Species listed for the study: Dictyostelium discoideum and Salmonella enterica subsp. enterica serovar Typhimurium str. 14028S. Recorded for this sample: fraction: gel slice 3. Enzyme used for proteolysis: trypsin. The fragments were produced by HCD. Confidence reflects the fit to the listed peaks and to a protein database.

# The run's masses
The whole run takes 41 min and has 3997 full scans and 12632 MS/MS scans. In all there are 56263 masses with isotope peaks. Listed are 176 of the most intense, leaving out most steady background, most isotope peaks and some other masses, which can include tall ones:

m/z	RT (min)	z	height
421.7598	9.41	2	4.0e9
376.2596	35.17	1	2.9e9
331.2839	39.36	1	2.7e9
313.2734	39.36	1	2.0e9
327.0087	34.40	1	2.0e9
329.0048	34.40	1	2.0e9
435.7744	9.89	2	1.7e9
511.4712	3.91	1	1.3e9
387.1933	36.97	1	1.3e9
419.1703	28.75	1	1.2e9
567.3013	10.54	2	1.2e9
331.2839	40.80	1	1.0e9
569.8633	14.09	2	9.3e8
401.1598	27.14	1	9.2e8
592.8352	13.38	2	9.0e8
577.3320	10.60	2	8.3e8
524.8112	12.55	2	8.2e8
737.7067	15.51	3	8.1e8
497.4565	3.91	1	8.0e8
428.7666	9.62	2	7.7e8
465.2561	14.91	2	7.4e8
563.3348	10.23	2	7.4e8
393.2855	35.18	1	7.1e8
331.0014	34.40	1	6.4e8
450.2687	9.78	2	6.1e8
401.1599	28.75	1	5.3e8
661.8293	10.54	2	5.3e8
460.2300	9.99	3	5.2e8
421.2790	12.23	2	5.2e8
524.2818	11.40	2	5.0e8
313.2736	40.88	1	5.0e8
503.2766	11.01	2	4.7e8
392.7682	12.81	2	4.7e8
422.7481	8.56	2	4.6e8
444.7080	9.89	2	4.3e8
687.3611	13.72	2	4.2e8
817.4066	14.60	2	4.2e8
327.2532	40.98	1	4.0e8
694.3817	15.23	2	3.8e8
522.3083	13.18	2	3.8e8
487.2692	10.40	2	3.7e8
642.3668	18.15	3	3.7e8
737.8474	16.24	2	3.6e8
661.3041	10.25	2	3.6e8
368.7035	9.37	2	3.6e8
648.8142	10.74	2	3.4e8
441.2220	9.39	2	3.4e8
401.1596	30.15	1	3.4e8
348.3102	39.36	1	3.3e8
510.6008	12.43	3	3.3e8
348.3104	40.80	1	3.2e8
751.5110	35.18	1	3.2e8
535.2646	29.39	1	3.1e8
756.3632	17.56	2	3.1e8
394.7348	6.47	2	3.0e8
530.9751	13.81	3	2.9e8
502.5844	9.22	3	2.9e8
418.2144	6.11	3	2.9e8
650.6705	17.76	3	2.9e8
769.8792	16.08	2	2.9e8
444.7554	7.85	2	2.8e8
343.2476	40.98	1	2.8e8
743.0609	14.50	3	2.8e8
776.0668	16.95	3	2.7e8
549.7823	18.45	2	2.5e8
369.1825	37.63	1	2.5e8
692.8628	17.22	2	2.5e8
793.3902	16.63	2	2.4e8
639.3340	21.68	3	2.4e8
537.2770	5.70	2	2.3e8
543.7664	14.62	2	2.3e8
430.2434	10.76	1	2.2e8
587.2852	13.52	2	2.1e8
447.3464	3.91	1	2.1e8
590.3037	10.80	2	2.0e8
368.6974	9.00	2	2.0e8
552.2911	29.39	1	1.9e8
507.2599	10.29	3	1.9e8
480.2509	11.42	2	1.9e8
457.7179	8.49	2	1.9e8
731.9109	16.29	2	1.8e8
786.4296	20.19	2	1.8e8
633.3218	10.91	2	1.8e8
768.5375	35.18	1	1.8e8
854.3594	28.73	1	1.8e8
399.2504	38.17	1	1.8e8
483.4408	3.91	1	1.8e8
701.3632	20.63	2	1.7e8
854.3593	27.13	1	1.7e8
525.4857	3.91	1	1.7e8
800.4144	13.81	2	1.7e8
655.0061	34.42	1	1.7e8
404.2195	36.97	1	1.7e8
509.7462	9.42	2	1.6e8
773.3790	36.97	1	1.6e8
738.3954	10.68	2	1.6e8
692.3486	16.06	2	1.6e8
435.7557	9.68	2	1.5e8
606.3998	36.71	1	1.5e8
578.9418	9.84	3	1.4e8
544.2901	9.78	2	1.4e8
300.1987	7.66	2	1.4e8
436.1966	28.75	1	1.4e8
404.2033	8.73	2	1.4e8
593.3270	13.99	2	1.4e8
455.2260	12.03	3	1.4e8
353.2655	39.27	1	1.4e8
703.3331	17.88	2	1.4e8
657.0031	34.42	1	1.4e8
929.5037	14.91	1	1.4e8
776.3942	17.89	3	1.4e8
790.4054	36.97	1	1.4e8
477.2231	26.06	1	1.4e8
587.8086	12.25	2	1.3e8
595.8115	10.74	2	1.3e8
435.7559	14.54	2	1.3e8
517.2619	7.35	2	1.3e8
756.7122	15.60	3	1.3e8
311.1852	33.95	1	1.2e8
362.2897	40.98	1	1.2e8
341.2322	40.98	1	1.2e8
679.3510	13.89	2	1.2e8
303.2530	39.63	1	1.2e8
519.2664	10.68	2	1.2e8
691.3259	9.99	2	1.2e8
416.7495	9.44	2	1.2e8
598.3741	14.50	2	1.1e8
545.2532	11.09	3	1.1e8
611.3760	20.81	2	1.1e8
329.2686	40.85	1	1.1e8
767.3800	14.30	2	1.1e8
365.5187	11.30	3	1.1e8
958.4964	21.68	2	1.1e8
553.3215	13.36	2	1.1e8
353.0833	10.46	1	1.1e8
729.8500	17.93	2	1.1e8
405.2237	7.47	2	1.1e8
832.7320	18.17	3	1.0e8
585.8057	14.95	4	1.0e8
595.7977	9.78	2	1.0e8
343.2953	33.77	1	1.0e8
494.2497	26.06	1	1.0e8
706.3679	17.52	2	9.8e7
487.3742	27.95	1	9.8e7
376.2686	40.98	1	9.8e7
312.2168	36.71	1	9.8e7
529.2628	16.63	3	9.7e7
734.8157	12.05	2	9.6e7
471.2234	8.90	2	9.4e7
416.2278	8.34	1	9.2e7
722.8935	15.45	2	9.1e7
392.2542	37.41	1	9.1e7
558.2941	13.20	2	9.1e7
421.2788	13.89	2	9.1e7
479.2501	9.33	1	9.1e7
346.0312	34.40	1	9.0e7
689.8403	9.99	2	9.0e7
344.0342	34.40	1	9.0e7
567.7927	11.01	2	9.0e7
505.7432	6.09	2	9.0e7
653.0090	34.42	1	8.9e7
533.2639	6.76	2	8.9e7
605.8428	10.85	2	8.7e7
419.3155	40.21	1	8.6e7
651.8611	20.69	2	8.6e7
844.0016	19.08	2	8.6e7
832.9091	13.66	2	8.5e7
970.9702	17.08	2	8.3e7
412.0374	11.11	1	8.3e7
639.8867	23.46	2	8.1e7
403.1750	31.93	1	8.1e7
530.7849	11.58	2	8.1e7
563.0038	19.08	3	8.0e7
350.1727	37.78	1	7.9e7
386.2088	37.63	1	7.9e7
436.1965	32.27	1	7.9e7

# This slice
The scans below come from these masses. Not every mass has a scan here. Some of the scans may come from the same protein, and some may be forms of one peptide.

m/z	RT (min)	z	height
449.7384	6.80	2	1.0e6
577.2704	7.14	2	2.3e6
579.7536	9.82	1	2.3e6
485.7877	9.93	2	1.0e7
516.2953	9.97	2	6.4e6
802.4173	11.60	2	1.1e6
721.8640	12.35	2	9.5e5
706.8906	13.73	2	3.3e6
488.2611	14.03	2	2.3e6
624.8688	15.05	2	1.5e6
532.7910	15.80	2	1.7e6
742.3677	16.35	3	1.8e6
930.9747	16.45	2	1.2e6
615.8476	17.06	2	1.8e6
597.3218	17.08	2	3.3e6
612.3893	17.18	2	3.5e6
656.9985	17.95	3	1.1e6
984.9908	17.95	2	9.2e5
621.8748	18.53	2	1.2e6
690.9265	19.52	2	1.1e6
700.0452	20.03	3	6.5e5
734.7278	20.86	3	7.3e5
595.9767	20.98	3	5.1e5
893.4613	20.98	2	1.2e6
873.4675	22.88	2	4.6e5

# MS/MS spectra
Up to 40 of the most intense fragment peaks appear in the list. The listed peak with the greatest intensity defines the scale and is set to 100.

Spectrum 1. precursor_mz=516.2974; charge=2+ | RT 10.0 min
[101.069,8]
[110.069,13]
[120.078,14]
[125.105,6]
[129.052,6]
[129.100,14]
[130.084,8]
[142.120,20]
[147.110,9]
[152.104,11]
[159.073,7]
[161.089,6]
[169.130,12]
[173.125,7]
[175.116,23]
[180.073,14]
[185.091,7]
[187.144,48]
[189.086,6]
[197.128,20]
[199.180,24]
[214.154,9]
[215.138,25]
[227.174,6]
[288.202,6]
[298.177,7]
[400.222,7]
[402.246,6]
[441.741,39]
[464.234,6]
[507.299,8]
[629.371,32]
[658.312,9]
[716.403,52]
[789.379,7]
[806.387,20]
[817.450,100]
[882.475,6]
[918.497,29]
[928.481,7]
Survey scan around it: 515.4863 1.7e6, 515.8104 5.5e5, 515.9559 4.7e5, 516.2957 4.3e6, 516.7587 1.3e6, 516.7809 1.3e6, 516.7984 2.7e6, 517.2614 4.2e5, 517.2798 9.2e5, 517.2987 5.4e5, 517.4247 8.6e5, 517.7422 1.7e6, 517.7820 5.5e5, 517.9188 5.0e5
Likeliest peptide: LTTSLNNLR
Confidence: secure, 98%
Source protein: Ras GTPase-activating-like protein rgaA (rgaA, Q54K32)
Peak annotations: {"y7": 817.450, "y6": 716.403, "a2": 187.144, "y5": 629.371, "y8": 918.497, "b2": 215.138, "y1": 175.116, "b2-H2O": 197.128, "b3-H2O": 298.177, "y7-H2O++": 400.222, "TS internal": 189.086, "y3": 402.246, "y2": 288.202}

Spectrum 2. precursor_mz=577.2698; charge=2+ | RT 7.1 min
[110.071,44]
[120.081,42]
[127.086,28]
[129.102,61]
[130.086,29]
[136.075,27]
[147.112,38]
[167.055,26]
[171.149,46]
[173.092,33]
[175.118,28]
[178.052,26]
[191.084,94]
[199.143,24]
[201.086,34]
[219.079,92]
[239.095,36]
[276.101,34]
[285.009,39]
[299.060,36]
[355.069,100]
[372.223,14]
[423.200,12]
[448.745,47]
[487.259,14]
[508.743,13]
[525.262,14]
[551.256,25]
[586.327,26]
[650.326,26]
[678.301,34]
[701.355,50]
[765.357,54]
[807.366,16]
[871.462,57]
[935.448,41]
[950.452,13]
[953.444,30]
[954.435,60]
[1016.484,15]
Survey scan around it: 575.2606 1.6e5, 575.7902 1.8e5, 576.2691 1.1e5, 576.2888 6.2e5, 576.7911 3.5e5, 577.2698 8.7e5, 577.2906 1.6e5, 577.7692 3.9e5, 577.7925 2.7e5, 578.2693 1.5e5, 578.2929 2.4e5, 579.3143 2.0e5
Likeliest peptide: M(+15.99)AGIDVQTM(+15.99)R
Confidence: secure, 99%
Source protein: Ras GTPase-activating-like protein rgaA (rgaA, Q54K32)
Peak annotations: {"a2": 191.084, "b2": 219.079, "y8-CH4SO": 871.462, "y6": 765.357, "y6-CH4SO": 701.355, "y8": 935.448, "b3": 276.101, "y1": 175.118, "y5-CH4SO": 586.327, "y5": 650.326, "y4": 551.256, "y4-CH4SO": 487.259, "y3": 423.200}

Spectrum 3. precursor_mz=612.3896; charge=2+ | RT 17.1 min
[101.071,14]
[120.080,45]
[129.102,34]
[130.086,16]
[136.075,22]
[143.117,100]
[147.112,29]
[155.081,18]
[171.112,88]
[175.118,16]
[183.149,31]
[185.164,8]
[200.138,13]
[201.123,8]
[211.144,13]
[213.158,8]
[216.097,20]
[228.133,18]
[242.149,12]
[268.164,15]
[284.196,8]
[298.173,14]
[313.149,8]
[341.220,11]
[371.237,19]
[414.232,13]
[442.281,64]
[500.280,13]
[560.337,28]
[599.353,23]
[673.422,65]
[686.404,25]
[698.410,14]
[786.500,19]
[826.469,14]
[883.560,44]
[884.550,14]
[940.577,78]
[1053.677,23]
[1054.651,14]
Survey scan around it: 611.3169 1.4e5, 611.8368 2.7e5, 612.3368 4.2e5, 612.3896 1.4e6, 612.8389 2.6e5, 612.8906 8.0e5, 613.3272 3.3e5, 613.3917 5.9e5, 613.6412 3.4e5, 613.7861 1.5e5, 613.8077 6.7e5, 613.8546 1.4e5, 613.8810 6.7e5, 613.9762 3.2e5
Likeliest peptide: AVIGPILSNVIK
Confidence: secure, 99%
Source protein: Ras GTPase-activating-like protein rgaA (rgaA, Q54K32)
Peak annotations: {"a2": 143.117, "b2": 171.112, "y9": 940.577, "y6": 673.422, "y8++": 442.281, "y8": 883.560, "y1-H2O": 129.102, "PI-CO internal": 183.149, "y1": 147.112, "y5": 560.337, "y10": 1053.677, "y7": 786.500, "GP internal": 155.081, "y1-NH3": 130.086, "IGP internal": 268.164, "PI internal": 211.144, "LSNV internal": 414.232, "b4": 341.220, "LS internal": 201.123, "VI-CO internal": 185.164, "b3": 284.196, "VI internal": 213.158}

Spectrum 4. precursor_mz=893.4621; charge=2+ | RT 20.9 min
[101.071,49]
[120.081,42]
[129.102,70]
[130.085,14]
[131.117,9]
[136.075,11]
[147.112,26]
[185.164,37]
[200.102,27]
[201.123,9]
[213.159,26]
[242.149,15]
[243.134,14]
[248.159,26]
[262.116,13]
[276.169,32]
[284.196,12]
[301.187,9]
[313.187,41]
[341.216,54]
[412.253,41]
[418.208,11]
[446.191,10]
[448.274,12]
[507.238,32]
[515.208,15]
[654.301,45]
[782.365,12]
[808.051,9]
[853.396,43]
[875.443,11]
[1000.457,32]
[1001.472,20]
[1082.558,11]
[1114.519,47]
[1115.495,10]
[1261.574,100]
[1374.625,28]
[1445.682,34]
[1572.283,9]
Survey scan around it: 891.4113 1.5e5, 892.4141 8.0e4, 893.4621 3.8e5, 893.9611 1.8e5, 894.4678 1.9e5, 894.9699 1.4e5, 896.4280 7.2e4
Likeliest peptide: VLQALFNFAQFGSSEK
Confidence: secure, 99%
Source protein: Ras GTPase-activating-like protein rgaA (rgaA, Q54K32)
Peak annotations: {"y11": 1261.574, "y1-H2O": 129.102, "b3": 341.216, "imm(Q)": 101.071, "y10": 1114.519, "y6": 654.301, "y8": 853.396, "imm(F)": 120.081, "LQA internal": 313.187, "b4": 412.253, "a2": 185.164, "y13": 1445.682, "y5": 507.238, "y9": 1000.457, "QA internal": 200.102, "y1": 147.112, "b2": 213.159, "LQ internal": 242.149, "y1-NH3": 130.085, "FN internal": 262.116, "y7": 782.365}

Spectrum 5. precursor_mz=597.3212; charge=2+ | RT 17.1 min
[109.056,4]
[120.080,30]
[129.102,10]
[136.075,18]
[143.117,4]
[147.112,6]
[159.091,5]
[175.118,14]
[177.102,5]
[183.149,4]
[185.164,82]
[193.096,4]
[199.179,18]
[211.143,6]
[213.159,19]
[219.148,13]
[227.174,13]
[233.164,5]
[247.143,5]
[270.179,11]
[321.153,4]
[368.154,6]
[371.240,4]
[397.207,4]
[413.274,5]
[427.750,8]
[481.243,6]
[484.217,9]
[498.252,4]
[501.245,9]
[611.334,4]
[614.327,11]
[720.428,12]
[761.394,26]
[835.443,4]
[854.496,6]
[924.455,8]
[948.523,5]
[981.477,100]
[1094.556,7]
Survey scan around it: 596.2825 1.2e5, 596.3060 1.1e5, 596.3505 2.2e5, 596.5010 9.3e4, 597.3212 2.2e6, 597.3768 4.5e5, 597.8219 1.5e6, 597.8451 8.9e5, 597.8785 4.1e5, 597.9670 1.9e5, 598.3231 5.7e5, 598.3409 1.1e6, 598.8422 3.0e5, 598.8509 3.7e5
Likeliest peptide: VIGYFIYYR
Confidence: secure, 99%
Source protein: Ras GTPase-activating-like protein rgaA (rgaA, Q54K32)
Peak annotations: {"y7": 981.477, "a2": 185.164, "imm(F)": 120.080, "y5": 761.394, "b2": 213.159, "imm(Y)": 136.075, "y1": 175.118, "y4": 614.327, "b3": 270.179, "y3": 501.245, "y3-NH3": 484.217, "y6": 924.455, "y8": 1094.556, "IGYF internal": 481.243, "y2-NH3": 321.153}

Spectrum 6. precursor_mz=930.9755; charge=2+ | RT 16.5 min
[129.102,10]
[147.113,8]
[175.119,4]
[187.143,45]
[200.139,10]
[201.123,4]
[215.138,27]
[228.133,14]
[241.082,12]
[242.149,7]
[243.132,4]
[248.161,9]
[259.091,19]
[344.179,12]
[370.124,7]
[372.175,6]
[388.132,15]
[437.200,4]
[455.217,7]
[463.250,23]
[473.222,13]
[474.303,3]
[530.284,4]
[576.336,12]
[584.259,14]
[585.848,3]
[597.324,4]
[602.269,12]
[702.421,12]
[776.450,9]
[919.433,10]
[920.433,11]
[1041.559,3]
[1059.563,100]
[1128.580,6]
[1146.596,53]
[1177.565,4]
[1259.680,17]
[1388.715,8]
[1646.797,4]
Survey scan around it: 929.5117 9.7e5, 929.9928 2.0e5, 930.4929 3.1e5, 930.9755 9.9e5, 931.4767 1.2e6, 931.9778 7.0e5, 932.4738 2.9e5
Likeliest peptide: TIEEELSPGESLLSQTK
Confidence: secure, 99%
Source protein: Ras GTPase-activating-like protein rgaA (rgaA, Q54K32)
Peak annotations: {"y10": 1059.563, "y11": 1146.596, "a2": 187.143, "b2": 215.138, "y4": 463.250, "EE internal": 259.091, "y12": 1259.680, "EEE internal": 388.132, "b5-H2O": 584.259, "b4": 473.222, "b3": 344.179, "EE-H2O internal": 241.082, "y5": 576.336, "b5": 602.269, "y1-H2O": 129.102, "y7": 776.450, "y2": 248.161, "y1": 147.113, "y13": 1388.715, "EEE-H2O internal": 370.124, "b4-H2O": 455.217, "IEE internal": 372.175, "y11-H2O": 1128.580, "IE internal": 243.132, "y15": 1646.797, "LS internal": 201.123, "y10++": 530.284, "PGESLL internal": 597.324, "y10-H2O": 1041.559}

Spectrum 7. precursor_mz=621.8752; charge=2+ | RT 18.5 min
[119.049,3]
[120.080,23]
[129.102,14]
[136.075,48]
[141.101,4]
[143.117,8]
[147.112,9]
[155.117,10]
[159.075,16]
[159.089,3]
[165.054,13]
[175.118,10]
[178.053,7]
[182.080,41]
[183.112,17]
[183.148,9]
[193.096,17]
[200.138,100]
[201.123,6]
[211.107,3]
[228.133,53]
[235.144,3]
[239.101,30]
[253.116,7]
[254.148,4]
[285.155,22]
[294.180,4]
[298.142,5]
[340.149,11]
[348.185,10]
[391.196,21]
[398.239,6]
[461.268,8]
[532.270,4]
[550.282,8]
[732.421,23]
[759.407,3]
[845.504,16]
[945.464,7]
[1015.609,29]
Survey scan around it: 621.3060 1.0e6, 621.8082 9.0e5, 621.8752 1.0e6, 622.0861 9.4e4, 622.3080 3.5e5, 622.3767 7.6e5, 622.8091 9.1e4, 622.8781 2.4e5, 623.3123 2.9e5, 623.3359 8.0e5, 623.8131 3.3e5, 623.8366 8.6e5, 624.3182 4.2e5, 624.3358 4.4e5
Likeliest peptide: NIGLIGTLLNSK
Confidence: secure, 99%
Source protein: Poly [ADP-ribose] polymerase (adprt3, Q54E42)
Peak annotations: {"a2": 200.138, "b2": 228.133, "y10": 1015.609, "y7": 732.421, "b3": 285.155, "y8": 845.504, "GT internal": 159.075, "y1-H2O": 129.102, "y3": 348.185, "y1": 147.112, "y4": 461.268, "b4": 398.239, "b2-NH3": 211.107}

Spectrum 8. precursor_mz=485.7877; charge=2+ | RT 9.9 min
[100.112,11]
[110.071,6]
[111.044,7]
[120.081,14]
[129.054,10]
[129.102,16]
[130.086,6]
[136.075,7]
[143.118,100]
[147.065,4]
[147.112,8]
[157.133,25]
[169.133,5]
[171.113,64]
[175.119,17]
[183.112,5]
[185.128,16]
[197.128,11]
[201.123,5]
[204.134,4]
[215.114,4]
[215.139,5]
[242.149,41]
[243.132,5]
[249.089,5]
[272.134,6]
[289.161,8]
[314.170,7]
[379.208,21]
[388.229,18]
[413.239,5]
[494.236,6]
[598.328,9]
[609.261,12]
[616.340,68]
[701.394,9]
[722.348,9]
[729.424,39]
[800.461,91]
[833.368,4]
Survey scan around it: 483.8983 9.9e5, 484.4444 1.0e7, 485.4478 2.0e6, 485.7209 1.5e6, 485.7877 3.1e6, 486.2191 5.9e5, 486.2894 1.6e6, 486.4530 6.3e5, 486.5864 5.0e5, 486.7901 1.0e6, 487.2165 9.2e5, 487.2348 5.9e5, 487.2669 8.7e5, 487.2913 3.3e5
Likeliest peptide: AVALEVVNR
Confidence: probable, 90%
Source protein: Ras GTPase-activating-like protein rgaA (rgaA, Q54K32)
Peak annotations: {"a2": 143.118, "y7": 800.461, "y5": 616.340, "b2": 171.113, "b3": 242.149, "y6": 729.424, "AL-CO internal": 157.133, "y3": 388.229, "y1": 175.119, "AL internal": 185.128, "y5-H2O": 598.328, "y2": 289.161, "ALE internal": 314.170, "y2-NH3": 272.134, "LE internal": 243.132, "LE-CO internal": 215.139, "VALE internal": 413.239}

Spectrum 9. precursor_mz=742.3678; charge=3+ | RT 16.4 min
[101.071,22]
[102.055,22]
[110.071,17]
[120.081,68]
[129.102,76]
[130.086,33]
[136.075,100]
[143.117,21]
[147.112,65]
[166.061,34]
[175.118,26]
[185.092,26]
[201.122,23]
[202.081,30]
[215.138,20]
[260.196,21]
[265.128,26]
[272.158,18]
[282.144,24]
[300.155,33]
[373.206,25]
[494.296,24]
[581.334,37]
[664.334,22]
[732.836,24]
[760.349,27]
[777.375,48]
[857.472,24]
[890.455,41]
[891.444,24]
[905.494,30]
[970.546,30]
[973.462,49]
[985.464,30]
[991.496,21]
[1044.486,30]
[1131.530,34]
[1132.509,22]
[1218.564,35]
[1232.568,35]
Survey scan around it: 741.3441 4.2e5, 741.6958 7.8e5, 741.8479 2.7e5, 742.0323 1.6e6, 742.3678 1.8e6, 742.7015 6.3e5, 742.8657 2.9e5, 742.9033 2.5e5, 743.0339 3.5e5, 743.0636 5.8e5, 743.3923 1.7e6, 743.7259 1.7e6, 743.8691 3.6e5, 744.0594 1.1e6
Likeliest peptide: KLEEYNLTTSADNYSSFLK at M+2
Confidence: secure, 99%
Source protein: Ras GTPase-activating-like protein rgaA (rgaA, Q54K32)
Peak annotations: {"imm(Y)": 136.075, "y1-H2O": 129.102, "imm(F)": 120.081, "y1": 147.112, "y8": 973.462, "b6": 777.375, "b7": 890.455, "y5": 581.334, "y11": 1232.568, "y10": 1131.530, "y1-NH3": 130.086, "y9": 1044.486, "b6-NH3": 760.349, "y4": 494.296, "imm(E)": 102.055, "b8": 991.496, "y2": 260.196, "LT internal": 215.138}

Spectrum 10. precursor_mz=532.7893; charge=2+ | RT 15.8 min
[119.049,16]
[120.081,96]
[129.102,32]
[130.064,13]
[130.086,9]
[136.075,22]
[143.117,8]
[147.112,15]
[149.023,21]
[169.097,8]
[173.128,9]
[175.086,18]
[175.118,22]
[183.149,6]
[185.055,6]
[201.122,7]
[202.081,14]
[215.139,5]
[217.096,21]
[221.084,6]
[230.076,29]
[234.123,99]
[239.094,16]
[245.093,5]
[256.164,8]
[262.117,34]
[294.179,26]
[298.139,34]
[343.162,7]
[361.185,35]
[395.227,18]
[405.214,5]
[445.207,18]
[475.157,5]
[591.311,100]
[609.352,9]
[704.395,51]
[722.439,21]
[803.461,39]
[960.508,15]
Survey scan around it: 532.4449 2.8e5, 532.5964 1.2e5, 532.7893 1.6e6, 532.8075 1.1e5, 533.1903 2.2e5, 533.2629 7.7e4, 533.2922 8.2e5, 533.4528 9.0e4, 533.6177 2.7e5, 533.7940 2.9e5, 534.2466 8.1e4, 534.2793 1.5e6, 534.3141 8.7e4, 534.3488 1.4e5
Likeliest peptide: NFVLPAEFK
Confidence: favoured, 75%
Also possible: another sequence or form (outside chance, 25%)
Source protein: Poly [ADP-ribose] polymerase (adprt3, Q54E42), if the peptide is right
Peak annotations: {"y5": 591.311, "a2": 234.123, "imm(F)": 120.081, "y6": 704.395, "y7": 803.461, "b3": 361.185, "b2": 262.117, "PAE internal": 298.139, "y1-H2O": 129.102, "y2": 294.179, "PAEF internal": 445.207, "y1": 147.112, "y1-NH3": 130.086, "PA internal": 169.097, "y3-H2O": 405.214, "b2-NH3": 245.093}

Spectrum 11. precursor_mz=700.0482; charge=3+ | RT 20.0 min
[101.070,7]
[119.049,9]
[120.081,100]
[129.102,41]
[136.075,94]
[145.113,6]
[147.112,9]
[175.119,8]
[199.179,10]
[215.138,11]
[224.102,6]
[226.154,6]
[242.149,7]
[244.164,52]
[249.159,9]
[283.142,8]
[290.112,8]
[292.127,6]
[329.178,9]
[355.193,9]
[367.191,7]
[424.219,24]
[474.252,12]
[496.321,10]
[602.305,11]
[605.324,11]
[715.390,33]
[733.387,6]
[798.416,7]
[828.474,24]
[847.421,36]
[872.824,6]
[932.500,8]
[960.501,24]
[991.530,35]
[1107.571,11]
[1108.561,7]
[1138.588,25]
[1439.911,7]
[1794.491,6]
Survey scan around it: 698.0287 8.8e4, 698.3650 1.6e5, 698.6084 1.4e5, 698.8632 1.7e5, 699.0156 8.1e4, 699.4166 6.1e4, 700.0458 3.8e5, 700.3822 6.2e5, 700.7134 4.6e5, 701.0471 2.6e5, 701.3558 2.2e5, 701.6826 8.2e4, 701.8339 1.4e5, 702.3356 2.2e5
Likeliest peptide: KLEAYQNLFYLLQTEPK
Confidence: secure, 99%
Source protein: Ras GTPase-activating-like protein rgaA (rgaA, Q54K32)
Peak annotations: {"imm(F)": 120.081, "imm(Y)": 136.075, "y2": 244.164, "y1-H2O": 129.102, "b7": 847.421, "y8": 991.530, "y6": 715.390, "y9": 1138.588, "b8": 960.501, "y7": 828.474, "b7++": 424.219, "y4": 474.252, "b9": 1107.571, "y5": 602.305, "b5": 605.324, "y1": 147.112, "y3-H2O": 355.193, "imm(Q)": 101.070, "b6++": 367.191, "LQ internal": 242.149, "y2-H2O": 226.154, "b6": 733.387, "YQ internal": 292.127}

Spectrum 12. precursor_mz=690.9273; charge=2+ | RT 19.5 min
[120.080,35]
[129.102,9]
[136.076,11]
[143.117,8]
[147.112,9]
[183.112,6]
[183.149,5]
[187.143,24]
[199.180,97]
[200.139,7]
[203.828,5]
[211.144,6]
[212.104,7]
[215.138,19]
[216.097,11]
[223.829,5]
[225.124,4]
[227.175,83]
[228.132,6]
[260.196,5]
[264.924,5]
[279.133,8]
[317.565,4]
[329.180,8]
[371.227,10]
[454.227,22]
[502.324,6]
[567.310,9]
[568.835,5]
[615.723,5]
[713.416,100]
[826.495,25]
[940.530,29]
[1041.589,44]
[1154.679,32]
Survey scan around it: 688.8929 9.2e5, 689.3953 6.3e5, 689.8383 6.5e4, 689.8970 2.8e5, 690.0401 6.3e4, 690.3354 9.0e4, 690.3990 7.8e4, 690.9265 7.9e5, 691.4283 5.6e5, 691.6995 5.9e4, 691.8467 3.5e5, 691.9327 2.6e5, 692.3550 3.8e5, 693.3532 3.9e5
Likeliest peptide: LLLTNLPNLELK
Confidence: secure, 99%
Source protein: Poly [ADP-ribose] polymerase (adprt3, Q54E42)
Peak annotations: {"y6": 713.416, "a2": 199.180, "b2": 227.175, "y9": 1041.589, "y10": 1154.679, "y7": 826.495, "LT-CO internal": 187.143, "PNLE internal": 454.227, "LT internal": 215.138, "TN internal": 216.097, "y3-H2O": 371.227, "PNLEL internal": 567.310, "y1-H2O": 129.102, "y1": 147.112, "LTN internal": 329.180, "NL-CO internal": 200.139, "PN internal": 212.104, "LP internal": 211.144, "NL internal": 228.132, "y4": 502.324, "y2": 260.196, "y10-H2O++": 568.835, "LP-CO internal": 183.149}

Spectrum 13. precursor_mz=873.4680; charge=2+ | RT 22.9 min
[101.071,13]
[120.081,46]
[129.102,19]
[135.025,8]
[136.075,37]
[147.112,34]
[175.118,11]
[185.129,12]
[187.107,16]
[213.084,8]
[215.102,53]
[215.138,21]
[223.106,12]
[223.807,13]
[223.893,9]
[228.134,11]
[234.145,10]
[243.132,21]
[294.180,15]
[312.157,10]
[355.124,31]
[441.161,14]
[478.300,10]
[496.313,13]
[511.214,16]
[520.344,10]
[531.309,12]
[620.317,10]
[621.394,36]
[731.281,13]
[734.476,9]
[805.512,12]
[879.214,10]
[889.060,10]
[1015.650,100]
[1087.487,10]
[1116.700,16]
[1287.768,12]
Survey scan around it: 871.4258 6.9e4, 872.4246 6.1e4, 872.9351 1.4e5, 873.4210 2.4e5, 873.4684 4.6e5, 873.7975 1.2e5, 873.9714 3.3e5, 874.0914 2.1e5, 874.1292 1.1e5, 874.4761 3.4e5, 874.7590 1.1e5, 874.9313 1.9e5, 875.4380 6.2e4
Likeliest peptide: VDEDGNTPLAITLLFK
Confidence: secure, 99%
Source protein: Poly [ADP-ribose] polymerase (adprt3, Q54E42)
Peak annotations: {"y9": 1015.650, "b2": 215.102, "imm(F)": 120.081, "y5": 621.394, "y1": 147.112, "IT internal": 215.138, "y1-H2O": 129.102, "a2": 187.107, "y10": 1116.700, "y2": 294.180, "b4-H2O": 441.161, "b7": 731.281, "PLAIT internal": 496.313, "y7": 805.512, "y12": 1287.768, "LA internal": 185.129, "y4": 520.344, "y6": 734.476}

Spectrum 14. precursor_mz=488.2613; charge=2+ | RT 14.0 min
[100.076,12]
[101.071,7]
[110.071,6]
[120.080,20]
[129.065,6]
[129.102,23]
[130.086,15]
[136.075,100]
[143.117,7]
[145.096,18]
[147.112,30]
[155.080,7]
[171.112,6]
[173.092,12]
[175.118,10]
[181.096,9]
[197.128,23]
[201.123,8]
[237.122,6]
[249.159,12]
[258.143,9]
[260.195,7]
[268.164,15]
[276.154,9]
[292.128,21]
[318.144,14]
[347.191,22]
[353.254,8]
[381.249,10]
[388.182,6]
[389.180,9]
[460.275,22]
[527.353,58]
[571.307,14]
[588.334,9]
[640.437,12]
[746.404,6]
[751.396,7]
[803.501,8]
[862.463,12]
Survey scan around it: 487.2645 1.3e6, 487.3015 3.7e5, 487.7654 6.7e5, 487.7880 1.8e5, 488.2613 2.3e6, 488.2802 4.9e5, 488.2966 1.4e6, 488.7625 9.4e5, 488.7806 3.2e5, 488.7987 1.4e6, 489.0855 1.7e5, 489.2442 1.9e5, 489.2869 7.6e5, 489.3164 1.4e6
Likeliest peptide: (-17.03)-QIYQIAEK
Confidence: secure, 99%
Source protein: Ras GTPase-activating-like protein rgaA (rgaA, Q54K32)
Peak annotations: {"imm(Y)": 136.075, "y1": 147.112, "a2": 197.128, "y1-H2O": 129.102, "y3": 347.191, "y4": 460.275, "YQ internal": 292.128, "y1-NH3": 130.086, "y5-NH3": 571.307, "y5": 588.334, "y2-H2O": 258.143, "y2": 276.154, "y6": 751.396, "imm(Q)": 101.071, "b3": 388.182}

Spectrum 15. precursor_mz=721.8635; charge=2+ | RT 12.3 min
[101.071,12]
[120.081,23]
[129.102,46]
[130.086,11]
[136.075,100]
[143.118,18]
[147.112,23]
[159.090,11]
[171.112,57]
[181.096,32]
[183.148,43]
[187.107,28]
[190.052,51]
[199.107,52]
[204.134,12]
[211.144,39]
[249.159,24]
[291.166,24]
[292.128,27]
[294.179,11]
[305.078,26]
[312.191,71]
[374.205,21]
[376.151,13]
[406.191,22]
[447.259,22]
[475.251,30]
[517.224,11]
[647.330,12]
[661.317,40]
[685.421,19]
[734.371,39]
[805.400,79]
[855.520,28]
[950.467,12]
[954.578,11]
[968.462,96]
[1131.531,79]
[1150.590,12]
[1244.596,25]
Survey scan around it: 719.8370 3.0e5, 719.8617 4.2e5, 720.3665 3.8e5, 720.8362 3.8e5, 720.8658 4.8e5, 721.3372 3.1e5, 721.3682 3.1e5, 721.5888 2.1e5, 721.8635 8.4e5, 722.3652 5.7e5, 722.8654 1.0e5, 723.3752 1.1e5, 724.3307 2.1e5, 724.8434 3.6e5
Likeliest peptide: TPLYYASLQDSGK
Confidence: secure, 99%
Source protein: Poly [ADP-ribose] polymerase (adprt3, Q54E42)
Peak annotations: {"imm(Y)": 136.075, "y9": 968.462, "y8": 805.400, "y10": 1131.531, "b3": 312.191, "a2": 171.112, "b2": 199.107, "y1-H2O": 129.102, "PL-CO internal": 183.148, "y7": 734.371, "PL internal": 211.144, "b2-H2O": 181.096, "b4": 475.251, "y2-NH3": 187.107, "y11": 1244.596, "y3": 291.166, "y1": 147.112, "y4": 406.191, "a4": 447.259, "PLY internal": 374.205, "y9-H2O": 950.467, "y2": 204.134, "y6": 647.330, "imm(Q)": 101.071, "y1-NH3": 130.086, "y5-NH3": 517.224, "b3-H2O": 294.179}

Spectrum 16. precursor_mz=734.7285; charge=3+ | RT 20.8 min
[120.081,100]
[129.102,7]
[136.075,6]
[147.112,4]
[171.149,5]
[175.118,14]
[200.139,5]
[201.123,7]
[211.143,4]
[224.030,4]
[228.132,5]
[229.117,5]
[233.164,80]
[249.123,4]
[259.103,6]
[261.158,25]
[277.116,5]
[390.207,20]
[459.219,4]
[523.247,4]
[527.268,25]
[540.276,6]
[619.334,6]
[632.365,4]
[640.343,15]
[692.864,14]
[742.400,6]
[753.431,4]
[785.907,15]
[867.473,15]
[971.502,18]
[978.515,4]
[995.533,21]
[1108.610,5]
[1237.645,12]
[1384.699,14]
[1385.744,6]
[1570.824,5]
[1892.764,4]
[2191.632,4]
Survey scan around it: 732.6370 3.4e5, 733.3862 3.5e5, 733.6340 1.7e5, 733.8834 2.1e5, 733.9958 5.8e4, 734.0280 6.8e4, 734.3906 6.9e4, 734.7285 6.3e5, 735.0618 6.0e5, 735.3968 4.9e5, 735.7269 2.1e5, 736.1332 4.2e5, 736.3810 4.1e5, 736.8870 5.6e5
Likeliest peptide: FLSGNLSVFEIQNLLHSQR
Confidence: secure, 99%
Source protein: Ras GTPase-activating-like protein rgaA (rgaA, Q54K32)
Peak annotations: {"imm(F)": 120.081, "a2": 233.164, "y4": 527.268, "b2": 261.158, "y8": 995.533, "y3": 390.207, "y17++": 971.502, "y13++": 785.907, "y5": 640.343, "y7": 867.473, "y1": 175.118, "y11++": 692.864, "y10": 1237.645, "LS internal": 201.123, "y12++": 742.400, "SGN internal": 259.103, "y10++": 619.334, "y13": 1570.824, "NL-CO internal": 200.139, "y9": 1108.610, "NL internal": 228.132, "FE internal": 277.116, "FE-CO internal": 249.123, "y8-NH3": 978.515, "y6": 753.431}

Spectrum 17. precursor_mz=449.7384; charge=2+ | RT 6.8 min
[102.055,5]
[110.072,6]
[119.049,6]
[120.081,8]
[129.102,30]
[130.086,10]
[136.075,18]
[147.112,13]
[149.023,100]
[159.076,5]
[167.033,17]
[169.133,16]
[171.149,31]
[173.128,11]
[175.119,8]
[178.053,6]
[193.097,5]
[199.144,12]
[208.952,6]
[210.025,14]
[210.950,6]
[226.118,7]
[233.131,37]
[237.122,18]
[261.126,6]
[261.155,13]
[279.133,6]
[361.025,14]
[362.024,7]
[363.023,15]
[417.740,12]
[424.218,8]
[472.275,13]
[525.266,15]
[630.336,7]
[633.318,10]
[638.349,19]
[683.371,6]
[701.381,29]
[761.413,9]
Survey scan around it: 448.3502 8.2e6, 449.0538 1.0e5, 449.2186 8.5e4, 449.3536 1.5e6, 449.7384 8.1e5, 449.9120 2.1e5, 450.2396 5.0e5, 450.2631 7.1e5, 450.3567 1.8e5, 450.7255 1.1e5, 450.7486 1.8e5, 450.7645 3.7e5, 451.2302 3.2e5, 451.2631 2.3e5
Likeliest peptide: M(+15.99)IITYNK
Confidence: secure, 99%
Source protein: Ras GTPase-activating-like protein rgaA (rgaA, Q54K32)
Peak annotations: {"a2": 233.131, "y1-H2O": 129.102, "y5": 638.349, "imm(Y)": 136.075, "y4": 525.266, "y2": 261.155, "y1": 147.112, "parent-CH4SO++": 417.740, "y1-NH3": 130.086, "y3": 424.218, "b2": 261.126}

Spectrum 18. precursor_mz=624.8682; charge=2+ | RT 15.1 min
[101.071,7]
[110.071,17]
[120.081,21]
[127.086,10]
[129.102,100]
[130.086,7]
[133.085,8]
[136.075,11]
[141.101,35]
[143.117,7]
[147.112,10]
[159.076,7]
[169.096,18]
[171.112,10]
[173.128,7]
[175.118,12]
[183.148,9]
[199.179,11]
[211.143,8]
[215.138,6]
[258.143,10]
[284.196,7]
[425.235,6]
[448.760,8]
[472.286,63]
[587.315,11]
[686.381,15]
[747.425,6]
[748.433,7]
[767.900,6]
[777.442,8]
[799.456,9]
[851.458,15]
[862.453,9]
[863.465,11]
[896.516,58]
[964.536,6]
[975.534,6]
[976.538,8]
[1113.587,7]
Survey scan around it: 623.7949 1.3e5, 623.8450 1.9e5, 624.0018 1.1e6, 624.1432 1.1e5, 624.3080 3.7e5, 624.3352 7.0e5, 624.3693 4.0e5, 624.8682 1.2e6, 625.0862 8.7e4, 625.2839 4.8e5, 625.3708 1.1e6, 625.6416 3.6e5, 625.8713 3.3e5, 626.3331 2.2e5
Likeliest peptide: (-17.03)-QLKPLVDPISR
Confidence: secure, 99%
Source protein: Poly [ADP-ribose] polymerase (adprt3, Q54E42)
Peak annotations: {"y4": 472.286, "y8": 896.516, "y6": 686.381, "y1": 175.118, "y5": 587.315, "y7": 799.456, "y8++": 448.760, "b7": 777.442, "imm(Q)": 101.071, "PLVD internal": 425.235}

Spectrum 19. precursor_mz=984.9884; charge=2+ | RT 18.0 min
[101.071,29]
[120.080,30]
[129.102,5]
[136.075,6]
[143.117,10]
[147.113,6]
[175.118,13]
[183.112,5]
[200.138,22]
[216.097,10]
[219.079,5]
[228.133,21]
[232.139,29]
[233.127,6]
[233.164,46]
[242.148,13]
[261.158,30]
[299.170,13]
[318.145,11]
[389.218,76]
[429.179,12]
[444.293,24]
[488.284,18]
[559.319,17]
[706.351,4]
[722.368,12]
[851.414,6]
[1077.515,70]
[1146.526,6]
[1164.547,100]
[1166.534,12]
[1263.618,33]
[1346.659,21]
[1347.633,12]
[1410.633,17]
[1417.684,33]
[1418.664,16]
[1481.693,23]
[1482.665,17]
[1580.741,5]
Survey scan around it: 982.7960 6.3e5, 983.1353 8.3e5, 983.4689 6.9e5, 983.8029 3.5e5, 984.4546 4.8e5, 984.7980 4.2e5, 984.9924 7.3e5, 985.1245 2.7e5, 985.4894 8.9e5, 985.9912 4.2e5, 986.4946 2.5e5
Likeliest peptide: FIQVAM(+15.99)VSPEEYDLVGR
Confidence: secure, 99%
Source protein: Ras GTPase-activating-like protein rgaA (rgaA, Q54K32)
Peak annotations: {"y10": 1164.547, "b3": 389.218, "y9": 1077.515, "a2": 233.164, "y11": 1263.618, "y13-CH4SO": 1417.684, "b2": 261.158, "imm(F)": 120.080, "imm(Q)": 101.071, "y2": 232.139, "y4": 444.293, "y13": 1481.693, "QV-CO internal": 200.138, "y12-CH4SO": 1346.659, "QV internal": 228.133, "b4": 488.284, "b5": 559.319, "b12": 1410.633, "y1": 175.118, "IQ internal": 242.148, "QVA internal": 299.170, "y6": 722.368, "VAM(+15.99) internal": 318.145, "y7": 851.414, "imm(Y)": 136.075, "y10-H2O": 1146.526, "AM(+15.99) internal": 219.079, "y14": 1580.741, "b6": 706.351}

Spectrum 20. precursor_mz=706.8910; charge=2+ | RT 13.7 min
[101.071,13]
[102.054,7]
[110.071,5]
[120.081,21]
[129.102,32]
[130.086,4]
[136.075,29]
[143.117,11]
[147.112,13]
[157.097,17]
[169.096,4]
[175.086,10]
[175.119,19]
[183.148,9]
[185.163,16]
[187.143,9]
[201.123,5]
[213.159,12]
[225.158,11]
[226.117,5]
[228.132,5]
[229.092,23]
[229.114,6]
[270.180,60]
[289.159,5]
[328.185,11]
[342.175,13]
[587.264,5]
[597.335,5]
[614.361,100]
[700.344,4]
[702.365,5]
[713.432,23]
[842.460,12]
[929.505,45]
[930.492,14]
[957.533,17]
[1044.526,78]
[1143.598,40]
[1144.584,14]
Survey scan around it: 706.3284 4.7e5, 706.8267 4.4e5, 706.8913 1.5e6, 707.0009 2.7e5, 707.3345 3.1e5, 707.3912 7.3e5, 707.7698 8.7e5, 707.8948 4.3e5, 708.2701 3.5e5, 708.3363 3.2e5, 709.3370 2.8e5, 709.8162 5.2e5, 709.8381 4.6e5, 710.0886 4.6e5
Likeliest peptide: GVIVDSEVPQITR
Confidence: secure, 99%
Source protein: Ras GTPase-activating-like protein rgaA (rgaA, Q54K32)
Peak annotations: {"y5": 614.361, "y9": 1044.526, "b3": 270.180, "y8": 929.505, "y10": 1143.598, "a2": 129.102, "y6": 713.432, "y1": 175.119, "b2": 157.097, "VI-CO internal": 185.163, "imm(Q)": 101.071, "VI internal": 213.159, "y7": 842.460, "IVD internal": 328.185, "imm(E)": 102.054, "PQ internal": 226.117, "y5-NH3": 597.335, "b7": 700.344}

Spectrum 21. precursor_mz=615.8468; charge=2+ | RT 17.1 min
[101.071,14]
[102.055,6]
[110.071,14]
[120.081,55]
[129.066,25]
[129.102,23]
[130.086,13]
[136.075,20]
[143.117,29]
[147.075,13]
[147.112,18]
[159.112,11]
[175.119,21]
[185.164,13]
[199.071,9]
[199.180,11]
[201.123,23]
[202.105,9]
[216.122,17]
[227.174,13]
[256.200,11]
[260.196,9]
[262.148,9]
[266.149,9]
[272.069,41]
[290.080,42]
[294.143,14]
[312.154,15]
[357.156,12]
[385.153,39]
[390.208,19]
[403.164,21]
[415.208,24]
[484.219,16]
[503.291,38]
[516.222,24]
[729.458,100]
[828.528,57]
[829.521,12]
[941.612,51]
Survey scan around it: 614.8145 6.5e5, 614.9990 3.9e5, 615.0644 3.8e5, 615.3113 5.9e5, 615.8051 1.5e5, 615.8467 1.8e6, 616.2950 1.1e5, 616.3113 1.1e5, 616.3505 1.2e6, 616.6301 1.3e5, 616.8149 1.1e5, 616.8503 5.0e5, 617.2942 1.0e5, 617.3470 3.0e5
Likeliest peptide: EC(+57.02)LVLLLQSR
Confidence: secure, 99%
Source protein: Ras GTPase-activating-like protein rgaA (rgaA, Q54K32)
Peak annotations: {"y6": 729.458, "y7": 828.528, "y8": 941.612, "b2": 290.080, "b2-H2O": 272.069, "b3-H2O": 385.153, "y4": 503.291, "y1": 175.119, "b3": 403.164, "y3": 390.208, "b4-H2O": 484.219, "imm(Q)": 101.071, "LL internal": 227.174, "LL-CO internal": 199.180, "y2": 262.148, "a1": 102.055}

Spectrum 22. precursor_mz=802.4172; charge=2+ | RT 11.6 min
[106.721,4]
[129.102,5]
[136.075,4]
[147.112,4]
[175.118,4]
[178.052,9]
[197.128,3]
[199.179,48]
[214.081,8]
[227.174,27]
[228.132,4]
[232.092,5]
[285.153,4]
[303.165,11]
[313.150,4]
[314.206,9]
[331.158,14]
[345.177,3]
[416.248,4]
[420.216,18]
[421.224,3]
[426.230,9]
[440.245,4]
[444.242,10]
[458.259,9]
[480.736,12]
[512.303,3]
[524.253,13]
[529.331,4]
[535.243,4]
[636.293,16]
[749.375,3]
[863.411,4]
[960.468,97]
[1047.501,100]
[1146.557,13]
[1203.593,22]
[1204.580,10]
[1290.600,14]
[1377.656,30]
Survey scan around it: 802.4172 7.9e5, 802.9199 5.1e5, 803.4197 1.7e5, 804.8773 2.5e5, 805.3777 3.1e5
Likeliest peptide: LLSSGVSPNLTDSTGR
Confidence: secure, 99%
Source protein: Poly [ADP-ribose] polymerase (adprt3, Q54E42)
Peak annotations: {"y10": 1047.501, "y9": 960.468, "a2": 199.179, "y14": 1377.656, "b2": 227.174, "y12": 1203.593, "y4": 420.216, "y6": 636.293, "SSGV internal": 331.158, "y11": 1146.557, "y10++": 524.253, "y9++": 480.736, "b3": 314.206, "PNLT internal": 426.230, "b5": 458.259, "SSG-H2O internal": 214.081, "SSG internal": 232.092, "b5-H2O": 440.245, "y1": 175.118, "y8": 863.411, "y5": 535.243, "NL internal": 228.132, "y7": 749.375, "LSSG internal": 345.177}

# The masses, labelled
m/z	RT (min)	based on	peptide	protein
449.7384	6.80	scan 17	M(+15.99)IITYNK	rgaA
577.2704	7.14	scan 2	M(+15.99)AGIDVQTM(+15.99)R	rgaA
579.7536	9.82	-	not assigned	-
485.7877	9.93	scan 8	AVALEVVNR	rgaA
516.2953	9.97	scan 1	LTTSLNNLR	rgaA
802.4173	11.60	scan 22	LLSSGVSPNLTDSTGR	adprt3
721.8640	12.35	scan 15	TPLYYASLQDSGK	adprt3
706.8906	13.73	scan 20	GVIVDSEVPQITR	rgaA
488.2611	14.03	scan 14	(-17.03)-QIYQIAEK	rgaA
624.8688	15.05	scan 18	(-17.03)-QLKPLVDPISR	adprt3
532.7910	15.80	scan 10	NFVLPAEFK (uncertain)	adprt3, if the peptide is right
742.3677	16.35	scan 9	KLEEYNLTTSADNYSSFLK at M+2	rgaA
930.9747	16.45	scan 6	TIEEELSPGESLLSQTK	rgaA
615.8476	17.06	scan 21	EC(+57.02)LVLLLQSR	rgaA
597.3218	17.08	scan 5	VIGYFIYYR	rgaA
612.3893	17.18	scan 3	AVIGPILSNVIK	rgaA
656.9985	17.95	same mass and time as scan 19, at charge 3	FIQVAM(+15.99)VSPEEYDLVGR	rgaA
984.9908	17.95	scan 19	FIQVAM(+15.99)VSPEEYDLVGR	rgaA
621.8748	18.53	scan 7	NIGLIGTLLNSK	adprt3
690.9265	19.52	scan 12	LLLTNLPNLELK	adprt3
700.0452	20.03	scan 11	KLEAYQNLFYLLQTEPK	rgaA
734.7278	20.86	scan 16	FLSGNLSVFEIQNLLHSQR	rgaA
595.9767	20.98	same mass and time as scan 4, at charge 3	VLQALFNFAQFGSSEK	rgaA
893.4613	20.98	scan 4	VLQALFNFAQFGSSEK	rgaA
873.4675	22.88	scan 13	VDEDGNTPLAITLLFK	adprt3

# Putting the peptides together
- Scans 1, 2, 3, 4, 5, 6, 8, 9, 11, 14, 16, 17, 19, 20 and 21: 15 peptides of Ras GTPase-activating-like protein rgaA (rgaA, Q54K32). These scans cover residues 60-69, 85-103, 182-198, 267-273, 283-294, 378-385, 398-423, 439-454, 569-585, 638-665, 679-687, 741-753 and 774-783 of its 822 residues.
- Scans 7, 12, 13, 15, 18 and 22: 6 peptides of Poly [ADP-ribose] polymerase (adprt3, Q54E42). These scans cover residues 1497-1512, 1719-1734, 1808-1819, 1838-1849, 1933-1945 and 2003-2013 of its 2536 residues. Scan 10 may belong here too.